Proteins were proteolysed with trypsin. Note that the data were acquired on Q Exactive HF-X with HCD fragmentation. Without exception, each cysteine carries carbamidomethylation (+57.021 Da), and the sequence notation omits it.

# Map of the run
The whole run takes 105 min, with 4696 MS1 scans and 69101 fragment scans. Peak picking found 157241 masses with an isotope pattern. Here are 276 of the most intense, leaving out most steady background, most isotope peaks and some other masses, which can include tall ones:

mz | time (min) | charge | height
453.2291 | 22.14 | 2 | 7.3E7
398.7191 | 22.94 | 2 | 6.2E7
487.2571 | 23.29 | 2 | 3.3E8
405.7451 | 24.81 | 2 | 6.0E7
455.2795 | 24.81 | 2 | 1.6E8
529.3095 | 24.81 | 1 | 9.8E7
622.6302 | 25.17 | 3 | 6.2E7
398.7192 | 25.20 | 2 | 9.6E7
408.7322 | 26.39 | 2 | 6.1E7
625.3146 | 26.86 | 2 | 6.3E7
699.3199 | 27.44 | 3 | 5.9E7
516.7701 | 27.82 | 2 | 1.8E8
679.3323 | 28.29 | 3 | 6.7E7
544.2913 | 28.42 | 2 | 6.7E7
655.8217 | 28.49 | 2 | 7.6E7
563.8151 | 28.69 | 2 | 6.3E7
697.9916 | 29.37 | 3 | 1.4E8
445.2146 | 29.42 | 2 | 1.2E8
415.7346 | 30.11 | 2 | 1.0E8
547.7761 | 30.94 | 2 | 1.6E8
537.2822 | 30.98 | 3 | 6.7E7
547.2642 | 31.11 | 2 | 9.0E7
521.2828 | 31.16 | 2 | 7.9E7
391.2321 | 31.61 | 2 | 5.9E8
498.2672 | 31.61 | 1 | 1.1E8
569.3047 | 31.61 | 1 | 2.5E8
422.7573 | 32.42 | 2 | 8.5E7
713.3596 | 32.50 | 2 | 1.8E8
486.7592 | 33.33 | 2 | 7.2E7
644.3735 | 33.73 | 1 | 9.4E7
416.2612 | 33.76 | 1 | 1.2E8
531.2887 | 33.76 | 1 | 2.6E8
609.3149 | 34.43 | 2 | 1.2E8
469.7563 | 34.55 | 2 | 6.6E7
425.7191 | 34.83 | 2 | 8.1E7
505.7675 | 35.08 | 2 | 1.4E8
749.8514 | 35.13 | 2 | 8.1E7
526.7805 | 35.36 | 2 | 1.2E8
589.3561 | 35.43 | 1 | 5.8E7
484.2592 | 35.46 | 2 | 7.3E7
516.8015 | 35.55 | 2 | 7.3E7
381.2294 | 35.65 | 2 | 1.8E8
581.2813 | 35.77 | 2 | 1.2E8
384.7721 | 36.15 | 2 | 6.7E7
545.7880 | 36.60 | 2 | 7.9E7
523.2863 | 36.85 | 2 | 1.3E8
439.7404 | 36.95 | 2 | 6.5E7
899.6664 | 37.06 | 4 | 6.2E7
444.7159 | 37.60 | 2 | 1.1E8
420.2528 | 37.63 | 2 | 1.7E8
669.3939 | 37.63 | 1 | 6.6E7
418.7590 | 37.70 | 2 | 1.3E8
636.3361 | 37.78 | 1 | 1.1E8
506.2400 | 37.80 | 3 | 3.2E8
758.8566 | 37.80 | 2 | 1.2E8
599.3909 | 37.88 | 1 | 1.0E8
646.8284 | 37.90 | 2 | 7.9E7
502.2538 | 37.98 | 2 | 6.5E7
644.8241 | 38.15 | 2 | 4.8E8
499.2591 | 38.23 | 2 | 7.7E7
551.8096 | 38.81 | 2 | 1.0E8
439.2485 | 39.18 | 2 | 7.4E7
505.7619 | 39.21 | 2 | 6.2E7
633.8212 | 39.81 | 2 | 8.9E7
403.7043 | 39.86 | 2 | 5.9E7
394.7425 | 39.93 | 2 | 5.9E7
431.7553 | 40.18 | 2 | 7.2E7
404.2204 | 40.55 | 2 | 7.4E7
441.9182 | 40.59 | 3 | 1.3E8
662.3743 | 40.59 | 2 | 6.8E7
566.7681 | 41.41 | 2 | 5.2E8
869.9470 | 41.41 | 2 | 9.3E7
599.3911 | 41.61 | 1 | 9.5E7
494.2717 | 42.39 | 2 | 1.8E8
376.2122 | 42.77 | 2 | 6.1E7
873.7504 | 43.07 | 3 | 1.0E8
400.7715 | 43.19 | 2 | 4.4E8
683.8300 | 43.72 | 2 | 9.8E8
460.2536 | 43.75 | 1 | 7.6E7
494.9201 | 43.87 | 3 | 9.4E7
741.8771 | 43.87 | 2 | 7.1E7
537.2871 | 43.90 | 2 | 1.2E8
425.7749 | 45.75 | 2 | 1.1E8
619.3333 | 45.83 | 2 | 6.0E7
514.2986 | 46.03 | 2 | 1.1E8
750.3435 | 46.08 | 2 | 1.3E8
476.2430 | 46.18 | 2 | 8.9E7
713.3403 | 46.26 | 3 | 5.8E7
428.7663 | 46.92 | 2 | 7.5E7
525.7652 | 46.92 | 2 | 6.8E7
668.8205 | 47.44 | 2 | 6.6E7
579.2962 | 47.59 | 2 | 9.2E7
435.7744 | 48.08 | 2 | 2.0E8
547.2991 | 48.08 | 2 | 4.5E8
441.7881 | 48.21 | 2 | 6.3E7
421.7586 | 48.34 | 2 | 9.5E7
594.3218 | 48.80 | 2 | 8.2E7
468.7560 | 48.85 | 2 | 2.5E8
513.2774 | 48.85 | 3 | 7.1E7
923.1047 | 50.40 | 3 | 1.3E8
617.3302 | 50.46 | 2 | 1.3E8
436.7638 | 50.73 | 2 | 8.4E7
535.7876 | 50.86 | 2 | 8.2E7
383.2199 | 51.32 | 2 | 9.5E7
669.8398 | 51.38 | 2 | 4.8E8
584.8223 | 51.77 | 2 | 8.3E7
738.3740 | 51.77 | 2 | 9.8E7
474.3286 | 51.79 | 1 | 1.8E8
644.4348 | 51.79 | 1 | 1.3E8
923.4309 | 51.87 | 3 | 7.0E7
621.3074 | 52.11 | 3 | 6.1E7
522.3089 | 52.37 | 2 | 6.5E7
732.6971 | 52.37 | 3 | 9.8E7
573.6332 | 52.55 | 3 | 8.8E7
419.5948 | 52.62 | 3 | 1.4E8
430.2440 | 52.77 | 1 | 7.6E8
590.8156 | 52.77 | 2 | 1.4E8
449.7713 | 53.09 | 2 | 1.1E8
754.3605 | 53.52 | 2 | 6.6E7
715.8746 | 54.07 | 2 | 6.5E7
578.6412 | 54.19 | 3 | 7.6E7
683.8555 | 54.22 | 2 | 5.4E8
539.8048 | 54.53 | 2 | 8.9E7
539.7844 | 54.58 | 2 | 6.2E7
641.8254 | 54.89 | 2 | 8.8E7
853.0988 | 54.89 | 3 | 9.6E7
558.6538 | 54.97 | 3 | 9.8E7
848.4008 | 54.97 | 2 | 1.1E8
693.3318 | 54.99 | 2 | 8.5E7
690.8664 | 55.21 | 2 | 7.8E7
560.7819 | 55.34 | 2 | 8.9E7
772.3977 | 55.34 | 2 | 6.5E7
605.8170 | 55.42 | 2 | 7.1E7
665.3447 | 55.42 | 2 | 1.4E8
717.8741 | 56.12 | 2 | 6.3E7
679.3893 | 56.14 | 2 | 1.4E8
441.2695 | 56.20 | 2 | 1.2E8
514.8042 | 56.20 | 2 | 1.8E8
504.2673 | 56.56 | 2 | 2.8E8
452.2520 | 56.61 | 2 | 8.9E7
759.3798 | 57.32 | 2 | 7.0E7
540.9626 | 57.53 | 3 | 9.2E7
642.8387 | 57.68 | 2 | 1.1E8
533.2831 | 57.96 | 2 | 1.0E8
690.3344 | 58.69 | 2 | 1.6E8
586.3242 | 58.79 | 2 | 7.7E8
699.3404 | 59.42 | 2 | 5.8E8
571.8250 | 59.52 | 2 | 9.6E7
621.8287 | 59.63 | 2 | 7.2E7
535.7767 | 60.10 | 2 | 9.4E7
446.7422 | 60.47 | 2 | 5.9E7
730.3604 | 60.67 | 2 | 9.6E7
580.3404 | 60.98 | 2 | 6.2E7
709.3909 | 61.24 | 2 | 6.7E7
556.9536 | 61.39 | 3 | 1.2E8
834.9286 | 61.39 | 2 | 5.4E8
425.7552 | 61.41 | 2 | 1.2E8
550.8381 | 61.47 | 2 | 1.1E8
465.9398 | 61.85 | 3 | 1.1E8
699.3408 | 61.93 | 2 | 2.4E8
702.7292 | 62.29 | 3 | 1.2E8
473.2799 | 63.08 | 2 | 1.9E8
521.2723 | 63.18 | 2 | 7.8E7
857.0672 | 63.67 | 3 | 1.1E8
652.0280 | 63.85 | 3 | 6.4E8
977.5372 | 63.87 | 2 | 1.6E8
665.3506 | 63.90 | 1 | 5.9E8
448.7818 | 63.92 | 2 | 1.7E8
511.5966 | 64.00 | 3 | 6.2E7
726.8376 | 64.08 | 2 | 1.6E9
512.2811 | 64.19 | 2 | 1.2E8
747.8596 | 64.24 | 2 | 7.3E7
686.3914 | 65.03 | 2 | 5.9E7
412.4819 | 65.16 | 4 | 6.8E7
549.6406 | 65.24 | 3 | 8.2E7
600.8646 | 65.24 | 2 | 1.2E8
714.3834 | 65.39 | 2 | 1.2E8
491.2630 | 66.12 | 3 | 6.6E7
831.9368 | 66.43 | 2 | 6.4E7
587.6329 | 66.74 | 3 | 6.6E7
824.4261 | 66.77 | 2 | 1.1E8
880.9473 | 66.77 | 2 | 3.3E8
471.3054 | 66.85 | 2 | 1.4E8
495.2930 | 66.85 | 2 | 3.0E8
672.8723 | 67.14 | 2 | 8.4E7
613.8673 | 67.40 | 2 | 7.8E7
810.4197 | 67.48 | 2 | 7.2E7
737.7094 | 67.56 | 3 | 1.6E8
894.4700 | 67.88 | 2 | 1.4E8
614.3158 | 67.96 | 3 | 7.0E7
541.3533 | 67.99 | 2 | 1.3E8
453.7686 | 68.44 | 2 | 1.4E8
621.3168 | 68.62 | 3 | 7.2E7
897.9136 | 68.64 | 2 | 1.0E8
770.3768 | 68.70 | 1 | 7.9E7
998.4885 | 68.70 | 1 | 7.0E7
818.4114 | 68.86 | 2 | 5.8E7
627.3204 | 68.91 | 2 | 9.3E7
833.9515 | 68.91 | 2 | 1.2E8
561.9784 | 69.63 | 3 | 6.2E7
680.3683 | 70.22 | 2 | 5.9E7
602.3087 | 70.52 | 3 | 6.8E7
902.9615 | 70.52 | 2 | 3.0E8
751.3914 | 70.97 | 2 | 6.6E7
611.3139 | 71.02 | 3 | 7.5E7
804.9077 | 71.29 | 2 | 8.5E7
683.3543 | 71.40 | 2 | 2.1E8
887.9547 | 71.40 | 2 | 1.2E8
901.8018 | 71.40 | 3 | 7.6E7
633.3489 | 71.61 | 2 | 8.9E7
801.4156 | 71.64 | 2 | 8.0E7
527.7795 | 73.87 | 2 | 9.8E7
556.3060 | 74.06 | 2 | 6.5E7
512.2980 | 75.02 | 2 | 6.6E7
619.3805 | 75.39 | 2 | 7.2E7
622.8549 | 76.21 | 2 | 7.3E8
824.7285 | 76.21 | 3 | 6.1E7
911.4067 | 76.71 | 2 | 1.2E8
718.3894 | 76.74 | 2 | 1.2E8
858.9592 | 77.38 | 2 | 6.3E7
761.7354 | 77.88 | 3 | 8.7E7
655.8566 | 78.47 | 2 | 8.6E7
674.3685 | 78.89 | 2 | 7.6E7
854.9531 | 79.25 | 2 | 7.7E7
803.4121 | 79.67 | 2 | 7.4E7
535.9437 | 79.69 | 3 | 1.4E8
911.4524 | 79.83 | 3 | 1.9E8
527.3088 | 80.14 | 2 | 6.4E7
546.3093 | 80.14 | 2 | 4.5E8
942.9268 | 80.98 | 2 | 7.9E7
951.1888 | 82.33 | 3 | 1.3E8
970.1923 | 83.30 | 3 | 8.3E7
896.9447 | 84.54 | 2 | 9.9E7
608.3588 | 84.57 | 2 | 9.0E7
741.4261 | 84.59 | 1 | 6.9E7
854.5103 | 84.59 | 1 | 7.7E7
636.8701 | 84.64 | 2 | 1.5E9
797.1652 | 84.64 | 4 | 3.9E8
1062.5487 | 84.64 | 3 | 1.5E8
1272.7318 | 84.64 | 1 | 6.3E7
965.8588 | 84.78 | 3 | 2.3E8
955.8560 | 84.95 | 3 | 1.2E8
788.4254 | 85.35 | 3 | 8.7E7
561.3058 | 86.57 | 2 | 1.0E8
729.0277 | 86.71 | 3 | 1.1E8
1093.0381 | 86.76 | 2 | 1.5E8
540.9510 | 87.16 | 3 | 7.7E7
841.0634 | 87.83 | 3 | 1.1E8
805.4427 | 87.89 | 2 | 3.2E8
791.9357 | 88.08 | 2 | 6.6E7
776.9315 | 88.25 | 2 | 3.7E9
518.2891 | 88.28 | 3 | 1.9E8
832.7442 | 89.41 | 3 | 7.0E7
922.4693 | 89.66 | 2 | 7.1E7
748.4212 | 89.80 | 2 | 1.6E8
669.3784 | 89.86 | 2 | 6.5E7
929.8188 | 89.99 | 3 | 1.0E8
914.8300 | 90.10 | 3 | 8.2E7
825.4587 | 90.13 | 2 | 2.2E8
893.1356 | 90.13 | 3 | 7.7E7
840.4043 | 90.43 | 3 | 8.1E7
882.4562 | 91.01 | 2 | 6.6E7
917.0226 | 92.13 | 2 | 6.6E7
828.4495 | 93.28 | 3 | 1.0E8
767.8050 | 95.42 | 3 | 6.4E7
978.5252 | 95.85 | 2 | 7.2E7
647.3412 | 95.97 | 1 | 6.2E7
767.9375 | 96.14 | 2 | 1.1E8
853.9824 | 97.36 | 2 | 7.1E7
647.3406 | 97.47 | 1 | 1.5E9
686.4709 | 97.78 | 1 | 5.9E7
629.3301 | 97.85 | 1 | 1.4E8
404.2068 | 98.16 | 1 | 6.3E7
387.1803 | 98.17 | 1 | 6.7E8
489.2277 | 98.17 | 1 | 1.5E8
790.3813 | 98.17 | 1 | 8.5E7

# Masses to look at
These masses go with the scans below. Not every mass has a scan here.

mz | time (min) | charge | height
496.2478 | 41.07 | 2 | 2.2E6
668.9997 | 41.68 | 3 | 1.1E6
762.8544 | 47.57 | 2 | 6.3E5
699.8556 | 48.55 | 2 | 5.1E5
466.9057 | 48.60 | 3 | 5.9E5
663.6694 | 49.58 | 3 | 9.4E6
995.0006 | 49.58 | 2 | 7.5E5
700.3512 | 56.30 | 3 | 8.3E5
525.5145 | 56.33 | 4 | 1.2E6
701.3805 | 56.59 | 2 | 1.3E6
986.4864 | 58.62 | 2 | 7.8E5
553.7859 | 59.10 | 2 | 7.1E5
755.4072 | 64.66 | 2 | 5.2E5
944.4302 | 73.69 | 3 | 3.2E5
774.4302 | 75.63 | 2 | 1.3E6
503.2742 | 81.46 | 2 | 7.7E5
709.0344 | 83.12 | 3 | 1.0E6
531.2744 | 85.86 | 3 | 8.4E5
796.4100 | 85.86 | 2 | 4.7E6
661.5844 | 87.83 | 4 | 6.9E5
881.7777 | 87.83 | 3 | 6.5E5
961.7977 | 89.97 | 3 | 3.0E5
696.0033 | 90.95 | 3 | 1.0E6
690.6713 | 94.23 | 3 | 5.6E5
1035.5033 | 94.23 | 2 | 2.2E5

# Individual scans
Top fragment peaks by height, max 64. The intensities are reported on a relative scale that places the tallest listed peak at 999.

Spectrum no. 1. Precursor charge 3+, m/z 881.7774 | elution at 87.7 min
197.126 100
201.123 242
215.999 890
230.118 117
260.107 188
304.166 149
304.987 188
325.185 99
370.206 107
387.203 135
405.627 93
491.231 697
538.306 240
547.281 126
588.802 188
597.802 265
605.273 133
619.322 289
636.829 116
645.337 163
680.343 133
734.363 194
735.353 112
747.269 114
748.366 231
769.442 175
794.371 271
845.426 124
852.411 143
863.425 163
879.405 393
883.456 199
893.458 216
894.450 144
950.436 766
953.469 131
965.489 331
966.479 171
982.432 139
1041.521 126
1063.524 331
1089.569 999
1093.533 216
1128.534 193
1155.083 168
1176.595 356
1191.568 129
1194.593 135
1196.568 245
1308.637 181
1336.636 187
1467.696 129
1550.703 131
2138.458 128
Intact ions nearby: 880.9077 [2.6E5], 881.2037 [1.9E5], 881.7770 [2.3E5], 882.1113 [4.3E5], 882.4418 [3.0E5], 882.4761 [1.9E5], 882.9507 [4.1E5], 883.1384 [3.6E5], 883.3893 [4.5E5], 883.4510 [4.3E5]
Proposed sequence: DILQNHMIQTLCLIAMEKPCSK, 99%
Peak identities: 491.231 y4 | 619.322 y5 | 748.366 y6 | 879.405 y7 | 950.436 y8 | 1063.524 y9 | 1176.595 y10 | 588.802 y10^2+ | 1336.636 y11 | 852.411 b7 | 965.489 b8 | 1093.533 b9 | 547.281 b9^2+ | 1194.593 b10 | 597.802 b10^2+ | 1467.696 b12 | 734.363 b12^2+ | 953.469 y16-NH3^2+ | 645.337 b11-H2O^2+ | 1196.568 b20-H2O^2+ | 201.123 a2 | 387.203 int LCL

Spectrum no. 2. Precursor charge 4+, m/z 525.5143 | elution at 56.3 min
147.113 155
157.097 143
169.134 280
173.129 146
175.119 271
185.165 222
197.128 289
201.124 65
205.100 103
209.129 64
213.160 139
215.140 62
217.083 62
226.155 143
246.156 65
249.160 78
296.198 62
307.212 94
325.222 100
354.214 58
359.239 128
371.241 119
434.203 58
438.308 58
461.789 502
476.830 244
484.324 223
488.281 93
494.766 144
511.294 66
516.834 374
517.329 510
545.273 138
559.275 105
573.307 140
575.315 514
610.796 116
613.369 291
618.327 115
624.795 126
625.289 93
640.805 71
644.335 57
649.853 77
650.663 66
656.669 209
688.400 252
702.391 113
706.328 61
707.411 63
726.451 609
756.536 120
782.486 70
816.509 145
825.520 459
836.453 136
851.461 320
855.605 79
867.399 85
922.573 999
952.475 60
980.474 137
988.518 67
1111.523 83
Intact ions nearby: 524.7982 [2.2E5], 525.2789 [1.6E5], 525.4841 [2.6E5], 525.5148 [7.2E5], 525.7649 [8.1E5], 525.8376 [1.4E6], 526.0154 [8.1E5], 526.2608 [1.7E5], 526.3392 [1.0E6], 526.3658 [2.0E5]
Proposed sequence: MDTIRDEHLHYISELAR, 99%
Peak identities: 175.119 y1 | 246.156 y2 | 359.239 y3 | 488.281 y4 | 575.315 y5 | 688.400 y6 | 851.461 y7 | 988.518 y8 | 494.766 y8^2+ | 618.327 y15^3+ | 656.669 y16^3+ | 1111.523 b9 | 624.795 b10^2+ | 706.328 b11^2+
Probably mixed in: KPVIELPVR (2+), giving 226.155 b2 | 325.222 b3 | 371.241 y3 | 438.308 b4 | 484.324 y4 | 613.369 y5 | 726.451 y6 | 825.520 y7 | 922.573 y8

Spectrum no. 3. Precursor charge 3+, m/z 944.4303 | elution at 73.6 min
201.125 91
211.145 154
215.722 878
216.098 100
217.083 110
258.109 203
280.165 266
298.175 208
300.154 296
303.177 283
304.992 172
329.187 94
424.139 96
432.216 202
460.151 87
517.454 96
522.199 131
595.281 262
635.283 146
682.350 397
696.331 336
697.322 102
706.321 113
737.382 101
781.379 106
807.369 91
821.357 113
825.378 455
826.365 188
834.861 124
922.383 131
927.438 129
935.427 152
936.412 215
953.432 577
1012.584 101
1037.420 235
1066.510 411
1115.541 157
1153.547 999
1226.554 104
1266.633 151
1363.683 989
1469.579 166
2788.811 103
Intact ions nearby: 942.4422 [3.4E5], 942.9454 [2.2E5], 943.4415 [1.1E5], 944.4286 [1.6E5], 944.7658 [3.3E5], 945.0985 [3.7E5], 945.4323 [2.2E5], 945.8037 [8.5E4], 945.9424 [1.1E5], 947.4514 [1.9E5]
Proposed sequence: LADMGFADTDSESQPLSLQETYEQR, 99%
Peak identities: 303.177 y2 | 432.216 y3 | 595.281 y4 | 696.331 y5 | 825.378 y6 | 953.432 y7 | 1066.510 y8 | 1153.547 y9 | 1266.633 y10 | 1363.683 y11 | 682.350 y11^2+ | 300.154 b3 | 635.283 b6 | 706.321 b7 | 821.357 b8 | 922.383 b9 | 1037.420 b10 | 807.369 y6-H2O | 935.427 y7-H2O | 936.412 y7-NH3 | 781.379 y13-NH3^2+ | 201.125 int LS | 211.145 int PL | 216.098 int SQ | 217.083 int DT | 258.109 int QE | 280.165 int PLS-H2O | 298.175 int PLS

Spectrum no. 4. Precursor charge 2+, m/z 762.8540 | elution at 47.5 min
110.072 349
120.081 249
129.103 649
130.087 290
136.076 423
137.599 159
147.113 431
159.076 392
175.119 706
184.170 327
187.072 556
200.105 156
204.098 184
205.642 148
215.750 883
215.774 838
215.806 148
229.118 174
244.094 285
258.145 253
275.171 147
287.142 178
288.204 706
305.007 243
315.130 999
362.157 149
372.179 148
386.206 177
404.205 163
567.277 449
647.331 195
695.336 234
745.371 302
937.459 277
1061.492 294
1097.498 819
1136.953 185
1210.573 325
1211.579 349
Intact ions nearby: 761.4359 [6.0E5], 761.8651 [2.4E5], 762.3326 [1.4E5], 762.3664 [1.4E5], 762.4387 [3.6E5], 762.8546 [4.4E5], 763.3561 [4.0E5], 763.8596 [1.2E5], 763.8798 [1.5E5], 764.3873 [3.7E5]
Proposed sequence: DAQICELQYEQK, 99%
Peak identities: 147.113 y1 | 275.171 y2 | 567.277 y4 | 695.336 y5 | 937.459 y7 | 1097.498 y8 | 1210.573 y9 | 187.072 b2 | 315.130 b3 | 129.103 y1-H2O | 130.087 y1-NH3 | 258.145 y2-NH3 | 386.206 y3-H2O | 159.076 a2 | 200.105 int AQ | 136.076 Y immonium | 1211.579 y9 iso1

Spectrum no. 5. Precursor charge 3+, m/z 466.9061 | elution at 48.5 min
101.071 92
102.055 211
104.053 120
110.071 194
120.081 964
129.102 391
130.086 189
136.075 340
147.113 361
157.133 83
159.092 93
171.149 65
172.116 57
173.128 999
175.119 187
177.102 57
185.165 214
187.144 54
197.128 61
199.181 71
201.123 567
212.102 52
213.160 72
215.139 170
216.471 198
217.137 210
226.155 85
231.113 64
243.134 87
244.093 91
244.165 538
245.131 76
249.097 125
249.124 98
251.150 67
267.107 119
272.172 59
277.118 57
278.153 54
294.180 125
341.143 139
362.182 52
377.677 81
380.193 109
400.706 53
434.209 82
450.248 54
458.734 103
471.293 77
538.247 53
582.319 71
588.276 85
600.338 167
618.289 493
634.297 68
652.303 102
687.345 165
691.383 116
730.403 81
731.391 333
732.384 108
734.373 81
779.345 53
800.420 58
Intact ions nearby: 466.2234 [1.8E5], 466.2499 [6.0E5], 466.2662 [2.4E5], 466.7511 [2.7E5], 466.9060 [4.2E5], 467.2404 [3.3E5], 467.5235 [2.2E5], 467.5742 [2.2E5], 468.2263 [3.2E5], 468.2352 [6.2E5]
Proposed sequence: EHITNGFENLPK, 99%
Peak identities: 147.113 y1 | 244.165 y2 | 471.293 y4 | 600.338 y5 | 267.107 b2 | 380.193 b3 | 652.303 b6 | 129.102 y1-H2O | 130.086 y1-NH3 | 226.155 y2-H2O | 582.319 y5-H2O | 249.097 b2-H2O | 362.182 b3-H2O | 634.297 b6-H2O | 618.289 b11-NH3^2+ | 102.055 a1 | 110.071 H immonium | 120.081 F immonium

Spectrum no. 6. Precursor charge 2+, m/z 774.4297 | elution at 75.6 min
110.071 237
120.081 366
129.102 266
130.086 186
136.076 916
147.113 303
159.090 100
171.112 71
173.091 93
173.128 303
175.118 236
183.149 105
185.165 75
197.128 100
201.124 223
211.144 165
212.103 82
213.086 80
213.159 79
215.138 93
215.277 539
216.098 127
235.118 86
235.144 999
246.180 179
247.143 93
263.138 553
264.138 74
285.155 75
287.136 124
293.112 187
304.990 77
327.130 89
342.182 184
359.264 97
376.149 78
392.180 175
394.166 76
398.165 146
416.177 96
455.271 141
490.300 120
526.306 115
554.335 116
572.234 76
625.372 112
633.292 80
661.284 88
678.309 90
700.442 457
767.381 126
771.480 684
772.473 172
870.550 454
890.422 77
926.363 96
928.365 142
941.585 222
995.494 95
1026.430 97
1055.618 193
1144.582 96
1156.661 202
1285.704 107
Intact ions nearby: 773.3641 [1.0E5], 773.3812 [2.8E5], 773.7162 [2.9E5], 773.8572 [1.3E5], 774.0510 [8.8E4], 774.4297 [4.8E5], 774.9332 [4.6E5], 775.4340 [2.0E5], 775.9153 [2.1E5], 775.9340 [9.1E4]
Proposed sequence: VYETNAVAPLMIVK, 99%
Peak identities: 147.113 y1 | 246.180 y2 | 359.264 y3 | 490.300 y4 | 700.442 y6 | 771.480 y7 | 870.550 y8 | 941.585 y9 | 1055.618 y10 | 1156.661 y11 | 1285.704 y12 | 263.138 b2 | 392.180 b3 | 678.309 b6 | 129.102 y1-H2O | 130.086 y1-NH3 | 661.284 b6-NH3 | 235.144 a2 | 171.112 int AV | 183.149 int PL-CO | 185.165 int IV-CO | 211.144 int PL | 213.159 int IV | 216.098 int TN | 285.155 int NAV | 287.136 int TNA | 293.112 int YE | 342.182 int PLM | 416.177 int ETNA | 554.335 int PLMIV | 136.076 Y immonium

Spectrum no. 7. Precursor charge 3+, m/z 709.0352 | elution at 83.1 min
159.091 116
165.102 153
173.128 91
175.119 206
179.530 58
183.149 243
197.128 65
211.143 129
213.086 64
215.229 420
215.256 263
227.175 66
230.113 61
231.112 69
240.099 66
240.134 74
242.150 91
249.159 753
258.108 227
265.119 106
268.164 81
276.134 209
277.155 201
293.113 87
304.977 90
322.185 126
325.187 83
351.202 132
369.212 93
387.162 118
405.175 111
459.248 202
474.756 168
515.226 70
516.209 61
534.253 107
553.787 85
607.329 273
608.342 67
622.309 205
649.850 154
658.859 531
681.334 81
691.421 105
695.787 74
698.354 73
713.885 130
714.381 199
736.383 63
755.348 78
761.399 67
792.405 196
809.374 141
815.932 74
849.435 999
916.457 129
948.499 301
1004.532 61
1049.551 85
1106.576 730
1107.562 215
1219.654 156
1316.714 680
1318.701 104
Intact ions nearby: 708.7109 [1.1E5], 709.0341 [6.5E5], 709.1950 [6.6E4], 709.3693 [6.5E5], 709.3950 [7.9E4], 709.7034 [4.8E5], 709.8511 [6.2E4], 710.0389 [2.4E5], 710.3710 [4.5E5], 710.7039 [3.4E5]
Proposed sequence: YLQEFQPLGTVGGLYHFR, 99%
Peak identities: 175.119 y1 | 322.185 y2 | 459.248 y3 | 622.309 y4 | 792.405 y6 | 849.435 y7 | 948.499 y8 | 474.756 y8^2+ | 1049.551 y9 | 1106.576 y10 | 553.787 y10^2+ | 1219.654 y11 | 1316.714 y12 | 658.859 y12^2+ | 277.155 b2 | 534.253 b4 | 681.334 b5 | 809.374 b6 | 649.850 y12-H2O^2+ | 713.885 y13-H2O^2+ | 714.381 y13-NH3^2+ | 916.457 y16-NH3^2+ | 249.159 a2 | 183.149 int PL-CO | 211.143 int PL | 230.113 int QE-CO | 240.099 int QE-H2O | 242.150 int LQ | 258.108 int QE | 268.164 int PLG | 276.134 int FQ | 369.212 int PLGT | 405.175 int QEF

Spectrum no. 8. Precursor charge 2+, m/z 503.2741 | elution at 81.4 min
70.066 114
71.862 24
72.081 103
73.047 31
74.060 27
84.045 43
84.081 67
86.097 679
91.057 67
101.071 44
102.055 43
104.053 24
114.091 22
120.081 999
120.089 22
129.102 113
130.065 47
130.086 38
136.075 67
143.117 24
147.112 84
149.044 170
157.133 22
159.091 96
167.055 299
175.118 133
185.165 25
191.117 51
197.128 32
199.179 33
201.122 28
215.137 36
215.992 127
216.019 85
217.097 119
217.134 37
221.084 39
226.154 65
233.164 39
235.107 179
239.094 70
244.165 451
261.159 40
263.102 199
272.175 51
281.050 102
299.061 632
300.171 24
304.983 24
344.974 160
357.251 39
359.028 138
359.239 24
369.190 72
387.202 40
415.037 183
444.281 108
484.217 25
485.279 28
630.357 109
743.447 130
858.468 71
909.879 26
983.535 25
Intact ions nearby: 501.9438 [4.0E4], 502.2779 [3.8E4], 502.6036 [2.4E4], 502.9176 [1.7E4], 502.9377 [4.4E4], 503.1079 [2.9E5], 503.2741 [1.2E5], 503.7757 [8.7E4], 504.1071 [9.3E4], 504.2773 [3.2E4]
Proposed sequence: FDLWSLPK, 99%
Peak identities: 147.112 y1 | 244.165 y2 | 357.251 y3 | 444.281 y4 | 630.357 y5 | 743.447 y6 | 858.468 y7 | 263.102 b2 | 129.102 y1-H2O | 130.086 y1-NH3 | 226.154 y2-H2O | 235.107 a2 | 201.122 int SL | 272.175 int LW-CO | 300.171 int LW | 369.190 int LWS-H2O | 387.202 int LWS | 70.066 P immonium | 84.081 K-NH3 immonium | 86.097 L/I immonium | 120.081 F immonium | 159.091 W immonium

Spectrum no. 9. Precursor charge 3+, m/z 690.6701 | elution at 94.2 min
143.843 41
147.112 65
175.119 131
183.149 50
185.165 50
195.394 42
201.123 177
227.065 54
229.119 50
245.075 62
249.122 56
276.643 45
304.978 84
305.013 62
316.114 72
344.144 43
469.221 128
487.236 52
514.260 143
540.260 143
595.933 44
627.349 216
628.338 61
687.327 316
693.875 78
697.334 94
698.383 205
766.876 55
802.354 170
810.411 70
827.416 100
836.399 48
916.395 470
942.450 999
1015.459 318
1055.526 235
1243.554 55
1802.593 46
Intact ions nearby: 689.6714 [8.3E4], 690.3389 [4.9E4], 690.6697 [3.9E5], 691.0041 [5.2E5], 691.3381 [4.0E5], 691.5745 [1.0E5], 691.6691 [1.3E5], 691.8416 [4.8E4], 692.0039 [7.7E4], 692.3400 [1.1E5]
Proposed sequence: RLEDLAEDIVNDFAYMR, 99%
Peak identities: 175.119 y1 | 469.221 y3 | 540.260 y4 | 687.327 y5 | 802.354 y6 | 916.395 y7 | 1015.459 y8 | 1243.554 y10 | 836.399 y14^2+ | 514.260 b4 | 627.349 b5 | 698.383 b6 | 827.416 b7 | 942.450 b8 | 1055.526 b9 | 249.122 b4-NH3^2+ | 810.411 b7-NH3 | 201.123 int DL-CO | 227.065 int ED-H2O | 229.119 int DL | 245.075 int ED | 316.114 int AED

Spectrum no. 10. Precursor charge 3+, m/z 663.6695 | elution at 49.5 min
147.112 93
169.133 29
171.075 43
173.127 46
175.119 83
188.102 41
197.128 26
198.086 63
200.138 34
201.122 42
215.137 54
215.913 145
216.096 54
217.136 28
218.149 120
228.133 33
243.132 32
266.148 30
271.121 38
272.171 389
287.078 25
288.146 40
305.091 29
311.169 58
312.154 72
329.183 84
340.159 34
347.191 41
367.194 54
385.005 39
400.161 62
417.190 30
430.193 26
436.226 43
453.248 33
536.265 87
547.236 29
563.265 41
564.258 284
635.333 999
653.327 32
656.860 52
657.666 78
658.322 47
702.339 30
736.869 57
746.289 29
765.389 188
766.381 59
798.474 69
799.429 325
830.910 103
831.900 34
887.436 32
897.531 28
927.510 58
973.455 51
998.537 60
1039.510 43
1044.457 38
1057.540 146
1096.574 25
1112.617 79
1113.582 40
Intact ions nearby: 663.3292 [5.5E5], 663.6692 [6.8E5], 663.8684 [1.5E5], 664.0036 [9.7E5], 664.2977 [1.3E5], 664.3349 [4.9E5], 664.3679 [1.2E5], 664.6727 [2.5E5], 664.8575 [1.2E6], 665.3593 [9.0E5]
Proposed sequence: QSLMGCSINAKPNQIEAK, 99%
Peak identities: 147.112 y1 | 218.149 y2 | 347.191 y3 | 799.429 y7 | 927.510 y8 | 1112.617 y10 | 656.860 y12^2+ | 736.869 y13^2+ | 765.389 y14^2+ | 830.910 y15^2+ | 887.436 y16^2+ | 216.096 b2 | 329.183 b3 | 200.138 y2-H2O | 201.122 y2-NH3 | 198.086 b2-H2O | 311.169 b3-H2O | 312.154 b3-NH3 | 746.289 b7-H2O | 1044.457 b10-H2O | 188.102 a2 | 657.666 precursor-H2O^3+ | 287.078 int GCS-H2O | 305.091 int GCS | 340.159 int PNQ | 453.248 int PNQI | 653.327 int PNQIEA

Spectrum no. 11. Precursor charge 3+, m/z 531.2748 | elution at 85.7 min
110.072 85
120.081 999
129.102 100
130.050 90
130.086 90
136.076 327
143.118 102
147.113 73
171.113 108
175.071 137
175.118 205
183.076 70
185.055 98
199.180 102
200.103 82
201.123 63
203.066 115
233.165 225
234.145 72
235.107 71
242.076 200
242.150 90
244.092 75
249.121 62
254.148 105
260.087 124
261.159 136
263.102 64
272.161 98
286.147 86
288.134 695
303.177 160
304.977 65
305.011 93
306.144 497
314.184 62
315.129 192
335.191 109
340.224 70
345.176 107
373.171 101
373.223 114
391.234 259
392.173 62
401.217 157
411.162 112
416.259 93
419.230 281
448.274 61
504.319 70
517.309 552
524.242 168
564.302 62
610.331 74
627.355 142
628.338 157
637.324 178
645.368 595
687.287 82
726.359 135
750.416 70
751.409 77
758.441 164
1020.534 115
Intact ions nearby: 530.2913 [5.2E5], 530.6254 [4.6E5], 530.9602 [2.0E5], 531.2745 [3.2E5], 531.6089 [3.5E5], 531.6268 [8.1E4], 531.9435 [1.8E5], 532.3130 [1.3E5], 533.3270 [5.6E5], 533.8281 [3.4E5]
Proposed sequence: DSGIAQDFLQTLQR, 99%
Peak identities: 175.118 y1 | 303.177 y2 | 416.259 y3 | 517.309 y4 | 645.368 y5 | 758.441 y6 | 1020.534 y8 | 610.331 y10^2+ | 203.066 b2 | 260.087 b3 | 373.171 b4 | 687.287 b7 | 286.147 y2-NH3 | 627.355 y5-H2O | 628.338 y5-NH3 | 314.184 y5-H2O^2+ | 185.055 b2-H2O | 242.076 b3-H2O | 175.071 a2 | 345.176 a4 | 143.118 int GI-CO | 171.113 int GI | 200.103 int AQ | 233.165 int FL-CO | 235.107 int DF-CO | 242.150 int LQ | 244.092 int QD | 261.159 int FL | 263.102 int DF | 315.129 int AQD | 120.081 F immonium
Probably mixed in: DSHALLLLYDITSK (3+), giving 147.113 y1 | 234.145 y2 | 335.191 y3 | 411.162 b4 | 448.274 y4 | 524.242 b5 | 637.324 b6 | 750.416 b7

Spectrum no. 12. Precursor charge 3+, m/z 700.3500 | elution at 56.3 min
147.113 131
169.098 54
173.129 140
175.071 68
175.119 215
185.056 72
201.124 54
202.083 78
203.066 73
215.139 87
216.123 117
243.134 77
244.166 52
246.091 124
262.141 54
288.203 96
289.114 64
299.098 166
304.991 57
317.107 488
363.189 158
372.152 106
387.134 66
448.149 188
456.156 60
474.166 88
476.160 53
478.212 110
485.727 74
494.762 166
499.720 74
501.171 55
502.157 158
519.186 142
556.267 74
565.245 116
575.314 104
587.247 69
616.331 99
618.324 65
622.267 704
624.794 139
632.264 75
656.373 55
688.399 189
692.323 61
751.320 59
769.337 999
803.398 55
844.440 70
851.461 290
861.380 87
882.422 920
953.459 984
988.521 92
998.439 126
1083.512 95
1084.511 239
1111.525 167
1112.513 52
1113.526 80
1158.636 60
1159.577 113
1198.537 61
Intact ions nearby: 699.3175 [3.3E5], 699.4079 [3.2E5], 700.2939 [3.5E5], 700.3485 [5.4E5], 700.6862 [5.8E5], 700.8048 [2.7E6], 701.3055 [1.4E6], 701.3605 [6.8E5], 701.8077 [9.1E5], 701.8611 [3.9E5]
The same neutral mass as scan 2, at another charge and at about the same time. Shared peaks include scan 2's b10^2+, y1, y5, y6, y7, y8, y8^2+ and y15^3+.
Proposed sequence: MDTIRDEHLHYISELAR, 90%
Peak identities: 175.119 y1 | 575.314 y5 | 688.399 y6 | 851.461 y7 | 988.521 y8 | 494.762 y8^2+ | 618.324 y15^3+ | 861.380 b7 | 998.439 b8 | 499.720 b8^2+ | 1111.525 b9 | 556.267 b9^2+ | 624.794 b10^2+

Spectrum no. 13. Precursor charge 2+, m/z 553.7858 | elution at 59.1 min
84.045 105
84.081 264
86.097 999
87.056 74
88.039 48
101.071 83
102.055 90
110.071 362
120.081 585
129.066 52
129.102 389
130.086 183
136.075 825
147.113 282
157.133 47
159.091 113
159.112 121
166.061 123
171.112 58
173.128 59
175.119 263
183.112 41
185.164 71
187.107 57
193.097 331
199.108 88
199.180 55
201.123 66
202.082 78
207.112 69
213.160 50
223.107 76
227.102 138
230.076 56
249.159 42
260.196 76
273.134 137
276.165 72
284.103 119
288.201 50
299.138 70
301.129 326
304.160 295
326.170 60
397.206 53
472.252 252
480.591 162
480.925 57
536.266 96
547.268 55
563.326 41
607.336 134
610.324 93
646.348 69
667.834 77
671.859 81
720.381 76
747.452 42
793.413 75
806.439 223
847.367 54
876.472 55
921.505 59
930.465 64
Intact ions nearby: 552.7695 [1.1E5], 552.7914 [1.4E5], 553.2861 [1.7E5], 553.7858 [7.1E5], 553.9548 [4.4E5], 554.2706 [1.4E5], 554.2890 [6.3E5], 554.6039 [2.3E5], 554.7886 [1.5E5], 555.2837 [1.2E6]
Proposed sequence: YHGIDNFLK, 95%
Peak identities: 147.113 y1 | 260.196 y2 | 806.439 y7 | 472.252 y8^2+ | 301.129 b2 | 847.367 b7 | 129.102 y1-H2O | 130.086 y1-NH3 | 273.134 a2 | 171.112 int GI | 202.082 int DN-CO | 230.076 int DN | 84.081 K-NH3 immonium | 86.097 L/I immonium | 87.056 N immonium | 88.039 D immonium | 110.071 H immonium | 120.081 F immonium | 136.075 Y immonium

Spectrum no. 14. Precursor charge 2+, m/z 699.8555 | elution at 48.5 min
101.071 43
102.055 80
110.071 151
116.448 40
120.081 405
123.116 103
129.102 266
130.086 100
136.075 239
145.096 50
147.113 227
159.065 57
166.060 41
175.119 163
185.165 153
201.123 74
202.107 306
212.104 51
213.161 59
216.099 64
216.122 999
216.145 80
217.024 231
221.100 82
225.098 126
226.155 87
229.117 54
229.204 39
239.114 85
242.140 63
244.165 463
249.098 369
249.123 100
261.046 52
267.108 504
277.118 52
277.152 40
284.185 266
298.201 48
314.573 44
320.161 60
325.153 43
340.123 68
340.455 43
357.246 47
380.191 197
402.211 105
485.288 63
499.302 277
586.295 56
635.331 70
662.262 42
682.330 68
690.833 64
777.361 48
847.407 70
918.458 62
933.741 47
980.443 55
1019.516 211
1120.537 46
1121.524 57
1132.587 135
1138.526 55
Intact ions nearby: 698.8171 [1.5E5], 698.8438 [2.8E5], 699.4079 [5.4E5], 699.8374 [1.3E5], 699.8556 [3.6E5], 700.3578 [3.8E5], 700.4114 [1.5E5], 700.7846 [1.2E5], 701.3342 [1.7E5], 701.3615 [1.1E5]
Same neutral mass as scan 5, in a different charge state and at about the same time. Recurring here: scan 5's b2, b3, y1 and y2.
Proposed sequence: EHITNGFENLPK, 99%
Peak identities: 147.113 y1 | 244.165 y2 | 357.246 y3 | 918.458 y8 | 1019.516 y9 | 1132.587 y10 | 635.331 y11^2+ | 267.108 b2 | 380.191 b3 | 129.102 y1-H2O | 130.086 y1-NH3 | 226.155 y2-H2O | 249.098 b2-H2O | 1138.526 b10-NH3 | 102.055 a1 | 239.114 a2 | 110.071 H immonium | 120.081 F immonium

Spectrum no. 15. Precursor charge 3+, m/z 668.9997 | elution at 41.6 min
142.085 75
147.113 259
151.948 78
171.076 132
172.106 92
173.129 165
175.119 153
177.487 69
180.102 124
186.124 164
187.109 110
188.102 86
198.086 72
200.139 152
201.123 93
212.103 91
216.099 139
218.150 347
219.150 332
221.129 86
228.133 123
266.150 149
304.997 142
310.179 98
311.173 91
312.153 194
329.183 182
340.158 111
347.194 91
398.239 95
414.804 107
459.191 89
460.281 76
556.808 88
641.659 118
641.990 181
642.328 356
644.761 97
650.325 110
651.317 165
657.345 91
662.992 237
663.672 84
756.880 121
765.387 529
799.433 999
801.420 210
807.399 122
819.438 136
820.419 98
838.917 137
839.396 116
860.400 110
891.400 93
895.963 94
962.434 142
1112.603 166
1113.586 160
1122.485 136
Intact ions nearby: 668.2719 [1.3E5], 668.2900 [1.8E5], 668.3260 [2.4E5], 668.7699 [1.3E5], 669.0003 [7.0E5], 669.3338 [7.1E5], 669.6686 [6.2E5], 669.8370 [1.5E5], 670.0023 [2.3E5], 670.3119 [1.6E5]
Relative to scan 10, this peptide measures about 15.99 Da heavier. Shared peaks include that scan's b2, b3, y1, y2, y3, y7, y10 and y14^2+. Shifted by that mass, divided by the ion's charge: scan 10's y15^2+ to 838.917.
Proposed sequence: QSLM[Oxidation]GCSINAKPNQIEAK, 99%
Peak identities: 147.113 y1 | 218.150 y2 | 347.194 y3 | 460.281 y4 | 799.433 y7 | 1112.603 y10 | 556.808 y10^2+ | 765.387 y14^2+ | 838.917 y15^2+ | 216.099 b2 | 329.183 b3 | 200.139 y2-H2O | 201.123 y2-NH3 | 756.880 y14-NH3^2+ | 198.086 b2-H2O | 311.173 b3-H2O | 312.153 b3-NH3 | 459.191 b4-NH3 | 188.102 a2 | 662.992 precursor-H2O^3+ | 212.103 int PN | 228.133 int IN

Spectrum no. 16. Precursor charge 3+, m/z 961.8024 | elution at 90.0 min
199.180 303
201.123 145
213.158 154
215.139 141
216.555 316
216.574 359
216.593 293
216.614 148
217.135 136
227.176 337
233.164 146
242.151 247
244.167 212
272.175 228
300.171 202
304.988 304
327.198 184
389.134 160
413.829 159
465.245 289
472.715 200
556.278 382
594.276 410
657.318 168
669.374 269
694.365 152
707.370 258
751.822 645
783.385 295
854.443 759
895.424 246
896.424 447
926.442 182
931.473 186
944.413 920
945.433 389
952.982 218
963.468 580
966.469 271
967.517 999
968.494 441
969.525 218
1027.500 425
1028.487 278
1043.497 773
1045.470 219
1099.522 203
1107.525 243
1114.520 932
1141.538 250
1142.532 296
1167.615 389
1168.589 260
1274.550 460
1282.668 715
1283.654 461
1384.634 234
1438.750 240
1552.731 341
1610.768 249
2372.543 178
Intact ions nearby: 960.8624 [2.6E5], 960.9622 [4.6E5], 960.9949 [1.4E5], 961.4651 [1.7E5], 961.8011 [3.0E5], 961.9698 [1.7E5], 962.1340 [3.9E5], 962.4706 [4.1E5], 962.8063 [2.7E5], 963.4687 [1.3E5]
Proposed sequence: RGVQN[Deamidated]ICDVACGNGVDSILFLENGFK, 70%; alternatively RGVQ[Deamidated]NICDVACGNGVDSILFLENGFK, 30%
The doubt is over which residue is modified.
Peak identities, taking the likeliest candidate: 465.245 y4 | 707.370 y6 | 854.443 y7 | 967.517 y8 | 1282.668 y11 | 1438.750 y13 | 556.278 b5 | 669.374 b6 | 944.413 b8 | 472.715 b8^2+ | 1043.497 b9 | 1114.520 b10 | 1274.550 b11 | 751.822 b14^2+

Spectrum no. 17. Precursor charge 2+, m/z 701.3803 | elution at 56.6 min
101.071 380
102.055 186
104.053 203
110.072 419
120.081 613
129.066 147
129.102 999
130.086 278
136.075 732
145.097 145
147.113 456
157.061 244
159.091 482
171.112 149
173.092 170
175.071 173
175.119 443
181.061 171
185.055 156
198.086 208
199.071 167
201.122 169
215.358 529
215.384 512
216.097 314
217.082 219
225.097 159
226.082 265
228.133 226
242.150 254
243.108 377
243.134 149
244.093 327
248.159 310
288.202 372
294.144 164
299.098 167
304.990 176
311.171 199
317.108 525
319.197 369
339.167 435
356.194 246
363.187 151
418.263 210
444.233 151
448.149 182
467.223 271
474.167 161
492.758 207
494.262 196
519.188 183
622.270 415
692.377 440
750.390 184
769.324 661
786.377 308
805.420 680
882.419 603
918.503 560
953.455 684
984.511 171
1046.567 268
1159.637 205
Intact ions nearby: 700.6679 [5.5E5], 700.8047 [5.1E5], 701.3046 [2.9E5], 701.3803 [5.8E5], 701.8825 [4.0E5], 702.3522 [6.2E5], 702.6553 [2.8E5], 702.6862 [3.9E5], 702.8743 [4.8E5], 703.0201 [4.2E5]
Proposed sequence: QNLQICVQVATK, 99%
Peak identities: 147.113 y1 | 248.159 y2 | 319.197 y3 | 418.263 y4 | 805.420 y7 | 918.503 y8 | 1046.567 y9 | 1159.637 y10 | 243.108 b2 | 356.194 b3 | 129.102 y1-H2O | 130.086 y1-NH3 | 225.097 b2-H2O | 226.082 b2-NH3 | 339.167 b3-NH3 | 467.223 b4-NH3 | 101.071 a1 | 692.377 precursor-H2O^2+

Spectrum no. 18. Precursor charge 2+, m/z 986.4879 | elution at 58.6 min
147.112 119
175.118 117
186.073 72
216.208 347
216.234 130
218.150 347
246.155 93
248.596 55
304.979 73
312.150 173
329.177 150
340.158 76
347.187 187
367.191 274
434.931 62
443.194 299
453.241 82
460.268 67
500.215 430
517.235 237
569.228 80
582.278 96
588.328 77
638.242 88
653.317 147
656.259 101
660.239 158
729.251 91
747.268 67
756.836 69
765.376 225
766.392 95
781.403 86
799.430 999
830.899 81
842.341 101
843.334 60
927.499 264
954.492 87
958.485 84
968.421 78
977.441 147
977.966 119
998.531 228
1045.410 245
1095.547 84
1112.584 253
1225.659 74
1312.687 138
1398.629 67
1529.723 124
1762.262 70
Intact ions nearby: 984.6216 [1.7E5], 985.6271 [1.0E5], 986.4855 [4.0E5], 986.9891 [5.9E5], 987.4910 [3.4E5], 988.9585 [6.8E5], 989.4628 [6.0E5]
Against scan 10, the neutral mass is about 17.03 Da lighter. The peaks in common include that scan's y1, y2, y3, y7, y8, y14^2+ and y15^2+. Moved by the same mass: scan 10's b3 to 312.150.
Proposed sequence: [Gln->pyro-Glu]-QSLMGCSINAKPNQIEAK, 99%
Peak identities: 147.112 y1 | 218.150 y2 | 347.187 y3 | 460.268 y4 | 588.328 y5 | 799.430 y7 | 927.499 y8 | 998.531 y9 | 1112.584 y10 | 1225.659 y11 | 1312.687 y12 | 1529.723 y14 | 765.376 y14^2+ | 830.899 y15^2+ | 312.150 b3 | 443.194 b4 | 500.215 b5 | 660.239 b6 | 747.268 b7 | 1045.410 b10 | 756.836 b14^2+ | 329.177 y3-H2O | 781.403 y7-H2O | 1095.547 y10-NH3 | 729.251 b7-H2O | 842.341 b8-H2O | 843.334 b8-NH3 | 977.966 precursor-NH3^2+ | 340.158 int PNQ | 453.241 int PNQI | 582.278 int PNQIE | 653.317 int PNQIEA

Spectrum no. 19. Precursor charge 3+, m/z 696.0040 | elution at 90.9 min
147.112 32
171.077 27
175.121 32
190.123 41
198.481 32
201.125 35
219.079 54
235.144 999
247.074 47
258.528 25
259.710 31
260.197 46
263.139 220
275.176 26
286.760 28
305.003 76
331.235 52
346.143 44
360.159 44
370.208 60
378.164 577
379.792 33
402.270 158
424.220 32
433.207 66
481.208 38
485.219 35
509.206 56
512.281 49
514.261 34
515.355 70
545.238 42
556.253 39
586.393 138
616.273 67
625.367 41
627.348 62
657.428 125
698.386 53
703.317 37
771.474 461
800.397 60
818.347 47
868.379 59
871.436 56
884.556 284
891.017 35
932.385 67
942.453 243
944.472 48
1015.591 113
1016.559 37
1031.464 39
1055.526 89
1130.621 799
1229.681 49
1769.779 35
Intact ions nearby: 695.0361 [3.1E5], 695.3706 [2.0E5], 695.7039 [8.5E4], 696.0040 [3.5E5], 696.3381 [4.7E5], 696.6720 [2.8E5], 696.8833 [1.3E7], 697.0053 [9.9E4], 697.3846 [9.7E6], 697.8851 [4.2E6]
Relative to scan 9, this peptide measures about 16.00 Da heavier. The peaks in common include scan 9's b4, b5, b6, b8, b9 and y1. Moved by the same mass: that scan's y3 to 485.219, y4 to 556.253, y5 to 703.317, y6 to 818.347, y7 to 932.385.
Proposed sequence: RLEDLAEDIVNDFAYM[Oxidation]R, 90%
Peak identities: 175.121 y1 | 485.219 y3 | 556.253 y4 | 703.317 y5 | 818.347 y6 | 932.385 y7 | 1031.464 y8 | 514.261 b4 | 627.348 b5 | 698.386 b6 | 942.453 b8 | 1055.526 b9

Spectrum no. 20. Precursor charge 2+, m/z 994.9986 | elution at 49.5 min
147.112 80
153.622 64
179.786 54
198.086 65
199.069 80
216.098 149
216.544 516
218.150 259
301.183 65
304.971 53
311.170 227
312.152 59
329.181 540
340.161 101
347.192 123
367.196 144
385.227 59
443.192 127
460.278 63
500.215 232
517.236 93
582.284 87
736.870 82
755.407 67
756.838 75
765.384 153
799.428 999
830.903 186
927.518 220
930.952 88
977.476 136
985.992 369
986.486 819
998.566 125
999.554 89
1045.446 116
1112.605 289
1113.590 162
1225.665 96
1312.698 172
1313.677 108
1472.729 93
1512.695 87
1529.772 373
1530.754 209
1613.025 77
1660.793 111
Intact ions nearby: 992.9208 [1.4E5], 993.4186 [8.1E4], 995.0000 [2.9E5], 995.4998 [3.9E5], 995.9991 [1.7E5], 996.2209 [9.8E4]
Same neutral mass as scan 10, in a different charge state and at about the same time. Recurring here: scan 10's y2, y3, y7, y8, y10, y13^2+, y14^2+ and y15^2+.
Proposed sequence: QSLMGCSINAKPNQIEAK, 99%
Peak identities: 147.112 y1 | 218.150 y2 | 347.192 y3 | 460.278 y4 | 799.428 y7 | 927.518 y8 | 998.566 y9 | 1112.605 y10 | 1312.698 y12 | 1472.729 y13 | 736.870 y13^2+ | 1529.772 y14 | 765.384 y14^2+ | 1660.793 y15 | 830.903 y15^2+ | 930.952 y17^2+ | 216.098 b2 | 329.181 b3 | 517.236 b5 | 198.086 b2-H2O | 199.069 b2-NH3 | 311.170 b3-H2O | 312.152 b3-NH3 | 443.192 b4-NH3 | 500.215 b5-NH3 | 1045.446 b10-NH3 | 1512.695 b14-NH3 | 756.838 b14-NH3^2+ | 301.183 a3 | 985.992 precursor-H2O^2+ | 986.486 precursor-NH3^2+ | 340.161 int PNQ | 582.284 int PNQIE

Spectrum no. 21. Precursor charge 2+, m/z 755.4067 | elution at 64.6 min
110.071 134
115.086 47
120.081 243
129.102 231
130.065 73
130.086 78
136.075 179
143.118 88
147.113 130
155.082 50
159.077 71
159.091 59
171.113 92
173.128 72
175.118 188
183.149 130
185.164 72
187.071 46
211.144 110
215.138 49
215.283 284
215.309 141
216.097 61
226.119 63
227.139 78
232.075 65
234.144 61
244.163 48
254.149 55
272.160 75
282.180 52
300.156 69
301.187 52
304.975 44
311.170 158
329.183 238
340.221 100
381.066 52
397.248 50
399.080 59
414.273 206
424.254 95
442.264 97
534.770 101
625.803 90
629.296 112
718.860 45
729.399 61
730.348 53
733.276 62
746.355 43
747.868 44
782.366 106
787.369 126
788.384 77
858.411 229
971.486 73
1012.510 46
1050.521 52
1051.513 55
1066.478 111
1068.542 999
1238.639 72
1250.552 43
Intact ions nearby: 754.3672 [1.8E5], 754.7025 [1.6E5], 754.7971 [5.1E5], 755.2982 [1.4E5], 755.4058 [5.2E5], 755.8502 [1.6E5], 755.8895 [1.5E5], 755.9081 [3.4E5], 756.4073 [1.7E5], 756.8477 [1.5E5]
Proposed sequence: TGLGLPLAGTPQNDR, 99%
Peak identities: 175.118 y1 | 629.296 y5 | 730.348 y6 | 787.369 y7 | 858.411 y8 | 971.486 y9 | 1068.542 y10 | 534.770 y10^2+ | 1238.639 y12 | 159.077 b2 | 272.160 b3 | 329.183 b4 | 442.264 b5 | 1050.521 y10-H2O | 1051.513 y10-NH3 | 254.149 b3-H2O | 311.170 b4-H2O | 424.254 b5-H2O | 244.163 a3 | 301.187 a4 | 414.273 a5 | 143.118 int GL-CO | 171.113 int GL | 183.149 int LP-CO | 211.144 int LP | 226.119 int PQ | 282.180 int PLA

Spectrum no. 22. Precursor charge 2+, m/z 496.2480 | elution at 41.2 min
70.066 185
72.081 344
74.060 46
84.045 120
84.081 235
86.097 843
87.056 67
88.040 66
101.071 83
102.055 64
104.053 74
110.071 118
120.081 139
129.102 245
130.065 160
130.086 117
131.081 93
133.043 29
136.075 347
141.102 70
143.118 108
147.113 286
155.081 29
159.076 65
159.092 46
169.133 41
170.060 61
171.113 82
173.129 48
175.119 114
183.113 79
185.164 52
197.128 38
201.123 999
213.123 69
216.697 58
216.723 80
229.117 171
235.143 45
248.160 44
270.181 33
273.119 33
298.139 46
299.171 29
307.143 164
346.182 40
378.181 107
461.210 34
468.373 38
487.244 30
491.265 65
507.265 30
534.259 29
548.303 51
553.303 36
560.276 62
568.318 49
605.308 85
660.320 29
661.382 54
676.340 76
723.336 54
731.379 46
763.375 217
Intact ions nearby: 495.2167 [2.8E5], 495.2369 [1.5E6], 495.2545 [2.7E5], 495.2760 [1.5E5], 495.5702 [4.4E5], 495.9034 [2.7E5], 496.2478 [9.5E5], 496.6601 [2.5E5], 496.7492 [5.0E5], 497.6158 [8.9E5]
Proposed sequence: DLSANLACK, 99%
Peak identities: 147.113 y1 | 307.143 y2 | 378.181 y3 | 491.265 y4 | 605.308 y5 | 676.340 y6 | 763.375 y7 | 229.117 b2 | 129.102 y1-H2O | 130.086 y1-NH3 | 298.139 b3-H2O | 88.040 a1 | 201.123 a2 | 487.244 precursor-H2O^2+ | 131.081 int SA-CO | 159.076 int SA | 273.119 int SAN | 299.171 int ANL | 84.081 K-NH3 immonium | 86.097 L/I immonium | 87.056 N immonium | 133.043 C(cam) immonium

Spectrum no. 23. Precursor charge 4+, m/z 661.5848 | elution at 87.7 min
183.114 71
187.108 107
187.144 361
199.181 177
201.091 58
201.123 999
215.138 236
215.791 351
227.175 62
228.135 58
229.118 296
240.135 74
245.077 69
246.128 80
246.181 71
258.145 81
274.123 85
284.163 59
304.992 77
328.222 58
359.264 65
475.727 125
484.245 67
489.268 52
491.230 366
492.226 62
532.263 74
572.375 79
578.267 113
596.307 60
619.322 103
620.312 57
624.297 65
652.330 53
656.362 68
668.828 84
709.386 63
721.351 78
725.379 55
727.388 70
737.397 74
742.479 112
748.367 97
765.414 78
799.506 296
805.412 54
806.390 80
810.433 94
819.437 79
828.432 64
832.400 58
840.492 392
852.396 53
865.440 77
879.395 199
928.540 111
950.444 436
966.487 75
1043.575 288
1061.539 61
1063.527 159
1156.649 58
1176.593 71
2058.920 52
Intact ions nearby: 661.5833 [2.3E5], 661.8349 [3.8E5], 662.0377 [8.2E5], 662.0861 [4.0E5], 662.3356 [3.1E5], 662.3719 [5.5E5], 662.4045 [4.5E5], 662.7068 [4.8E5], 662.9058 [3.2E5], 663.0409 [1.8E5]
Same neutral mass as scan 1, at another charge and at about the same time. The peaks in common include scan 1's b7, y4, y5, y6, y7, y8, y9 and y10.
Proposed sequence: DILQNHMIQTLCLIAMEKPCSK, 99%
Peak identities: 491.230 y4 | 619.322 y5 | 748.367 y6 | 879.395 y7 | 950.444 y8 | 475.727 y8^2+ | 1063.527 y9 | 532.263 y9^2+ | 1176.593 y10 | 668.828 y11^2+ | 725.379 y12^2+ | 229.118 b2 | 721.351 b6 | 852.396 b7 | 201.123 a2

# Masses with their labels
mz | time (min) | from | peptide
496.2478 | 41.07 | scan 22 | DLSANLACK
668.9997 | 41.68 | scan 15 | QSLM[Oxidation]GCSINAKPNQIEAK
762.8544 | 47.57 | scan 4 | DAQICELQYEQK
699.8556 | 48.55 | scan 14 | EHITNGFENLPK
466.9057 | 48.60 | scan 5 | EHITNGFENLPK
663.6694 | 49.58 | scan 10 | QSLMGCSINAKPNQIEAK
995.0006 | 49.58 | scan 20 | QSLMGCSINAKPNQIEAK
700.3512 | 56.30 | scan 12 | MDTIRDEHLHYISELAR
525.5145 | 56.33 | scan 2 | MDTIRDEHLHYISELAR
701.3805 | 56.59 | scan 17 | QNLQICVQVATK
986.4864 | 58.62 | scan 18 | [Gln->pyro-Glu]-QSLMGCSINAKPNQIEAK
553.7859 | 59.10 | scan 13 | YHGIDNFLK
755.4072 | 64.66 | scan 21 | TGLGLPLAGTPQNDR
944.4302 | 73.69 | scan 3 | LADMGFADTDSESQPLSLQETYEQR
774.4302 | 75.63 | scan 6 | VYETNAVAPLMIVK
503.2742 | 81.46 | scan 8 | FDLWSLPK
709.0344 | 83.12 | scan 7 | YLQEFQPLGTVGGLYHFR
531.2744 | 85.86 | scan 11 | DSGIAQDFLQTLQR
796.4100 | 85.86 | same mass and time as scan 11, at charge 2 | DSGIAQDFLQTLQR
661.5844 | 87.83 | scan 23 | DILQNHMIQTLCLIAMEKPCSK
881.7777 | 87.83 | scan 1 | DILQNHMIQTLCLIAMEKPCSK
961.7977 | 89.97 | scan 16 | RGVQN[Deamidated]ICDVACGNGVDSILFLENGFK (site uncertain)
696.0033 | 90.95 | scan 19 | RLEDLAEDIVNDFAYM[Oxidation]R
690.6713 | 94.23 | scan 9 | RLEDLAEDIVNDFAYMR
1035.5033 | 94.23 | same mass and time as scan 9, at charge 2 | RLEDLAEDIVNDFAYMR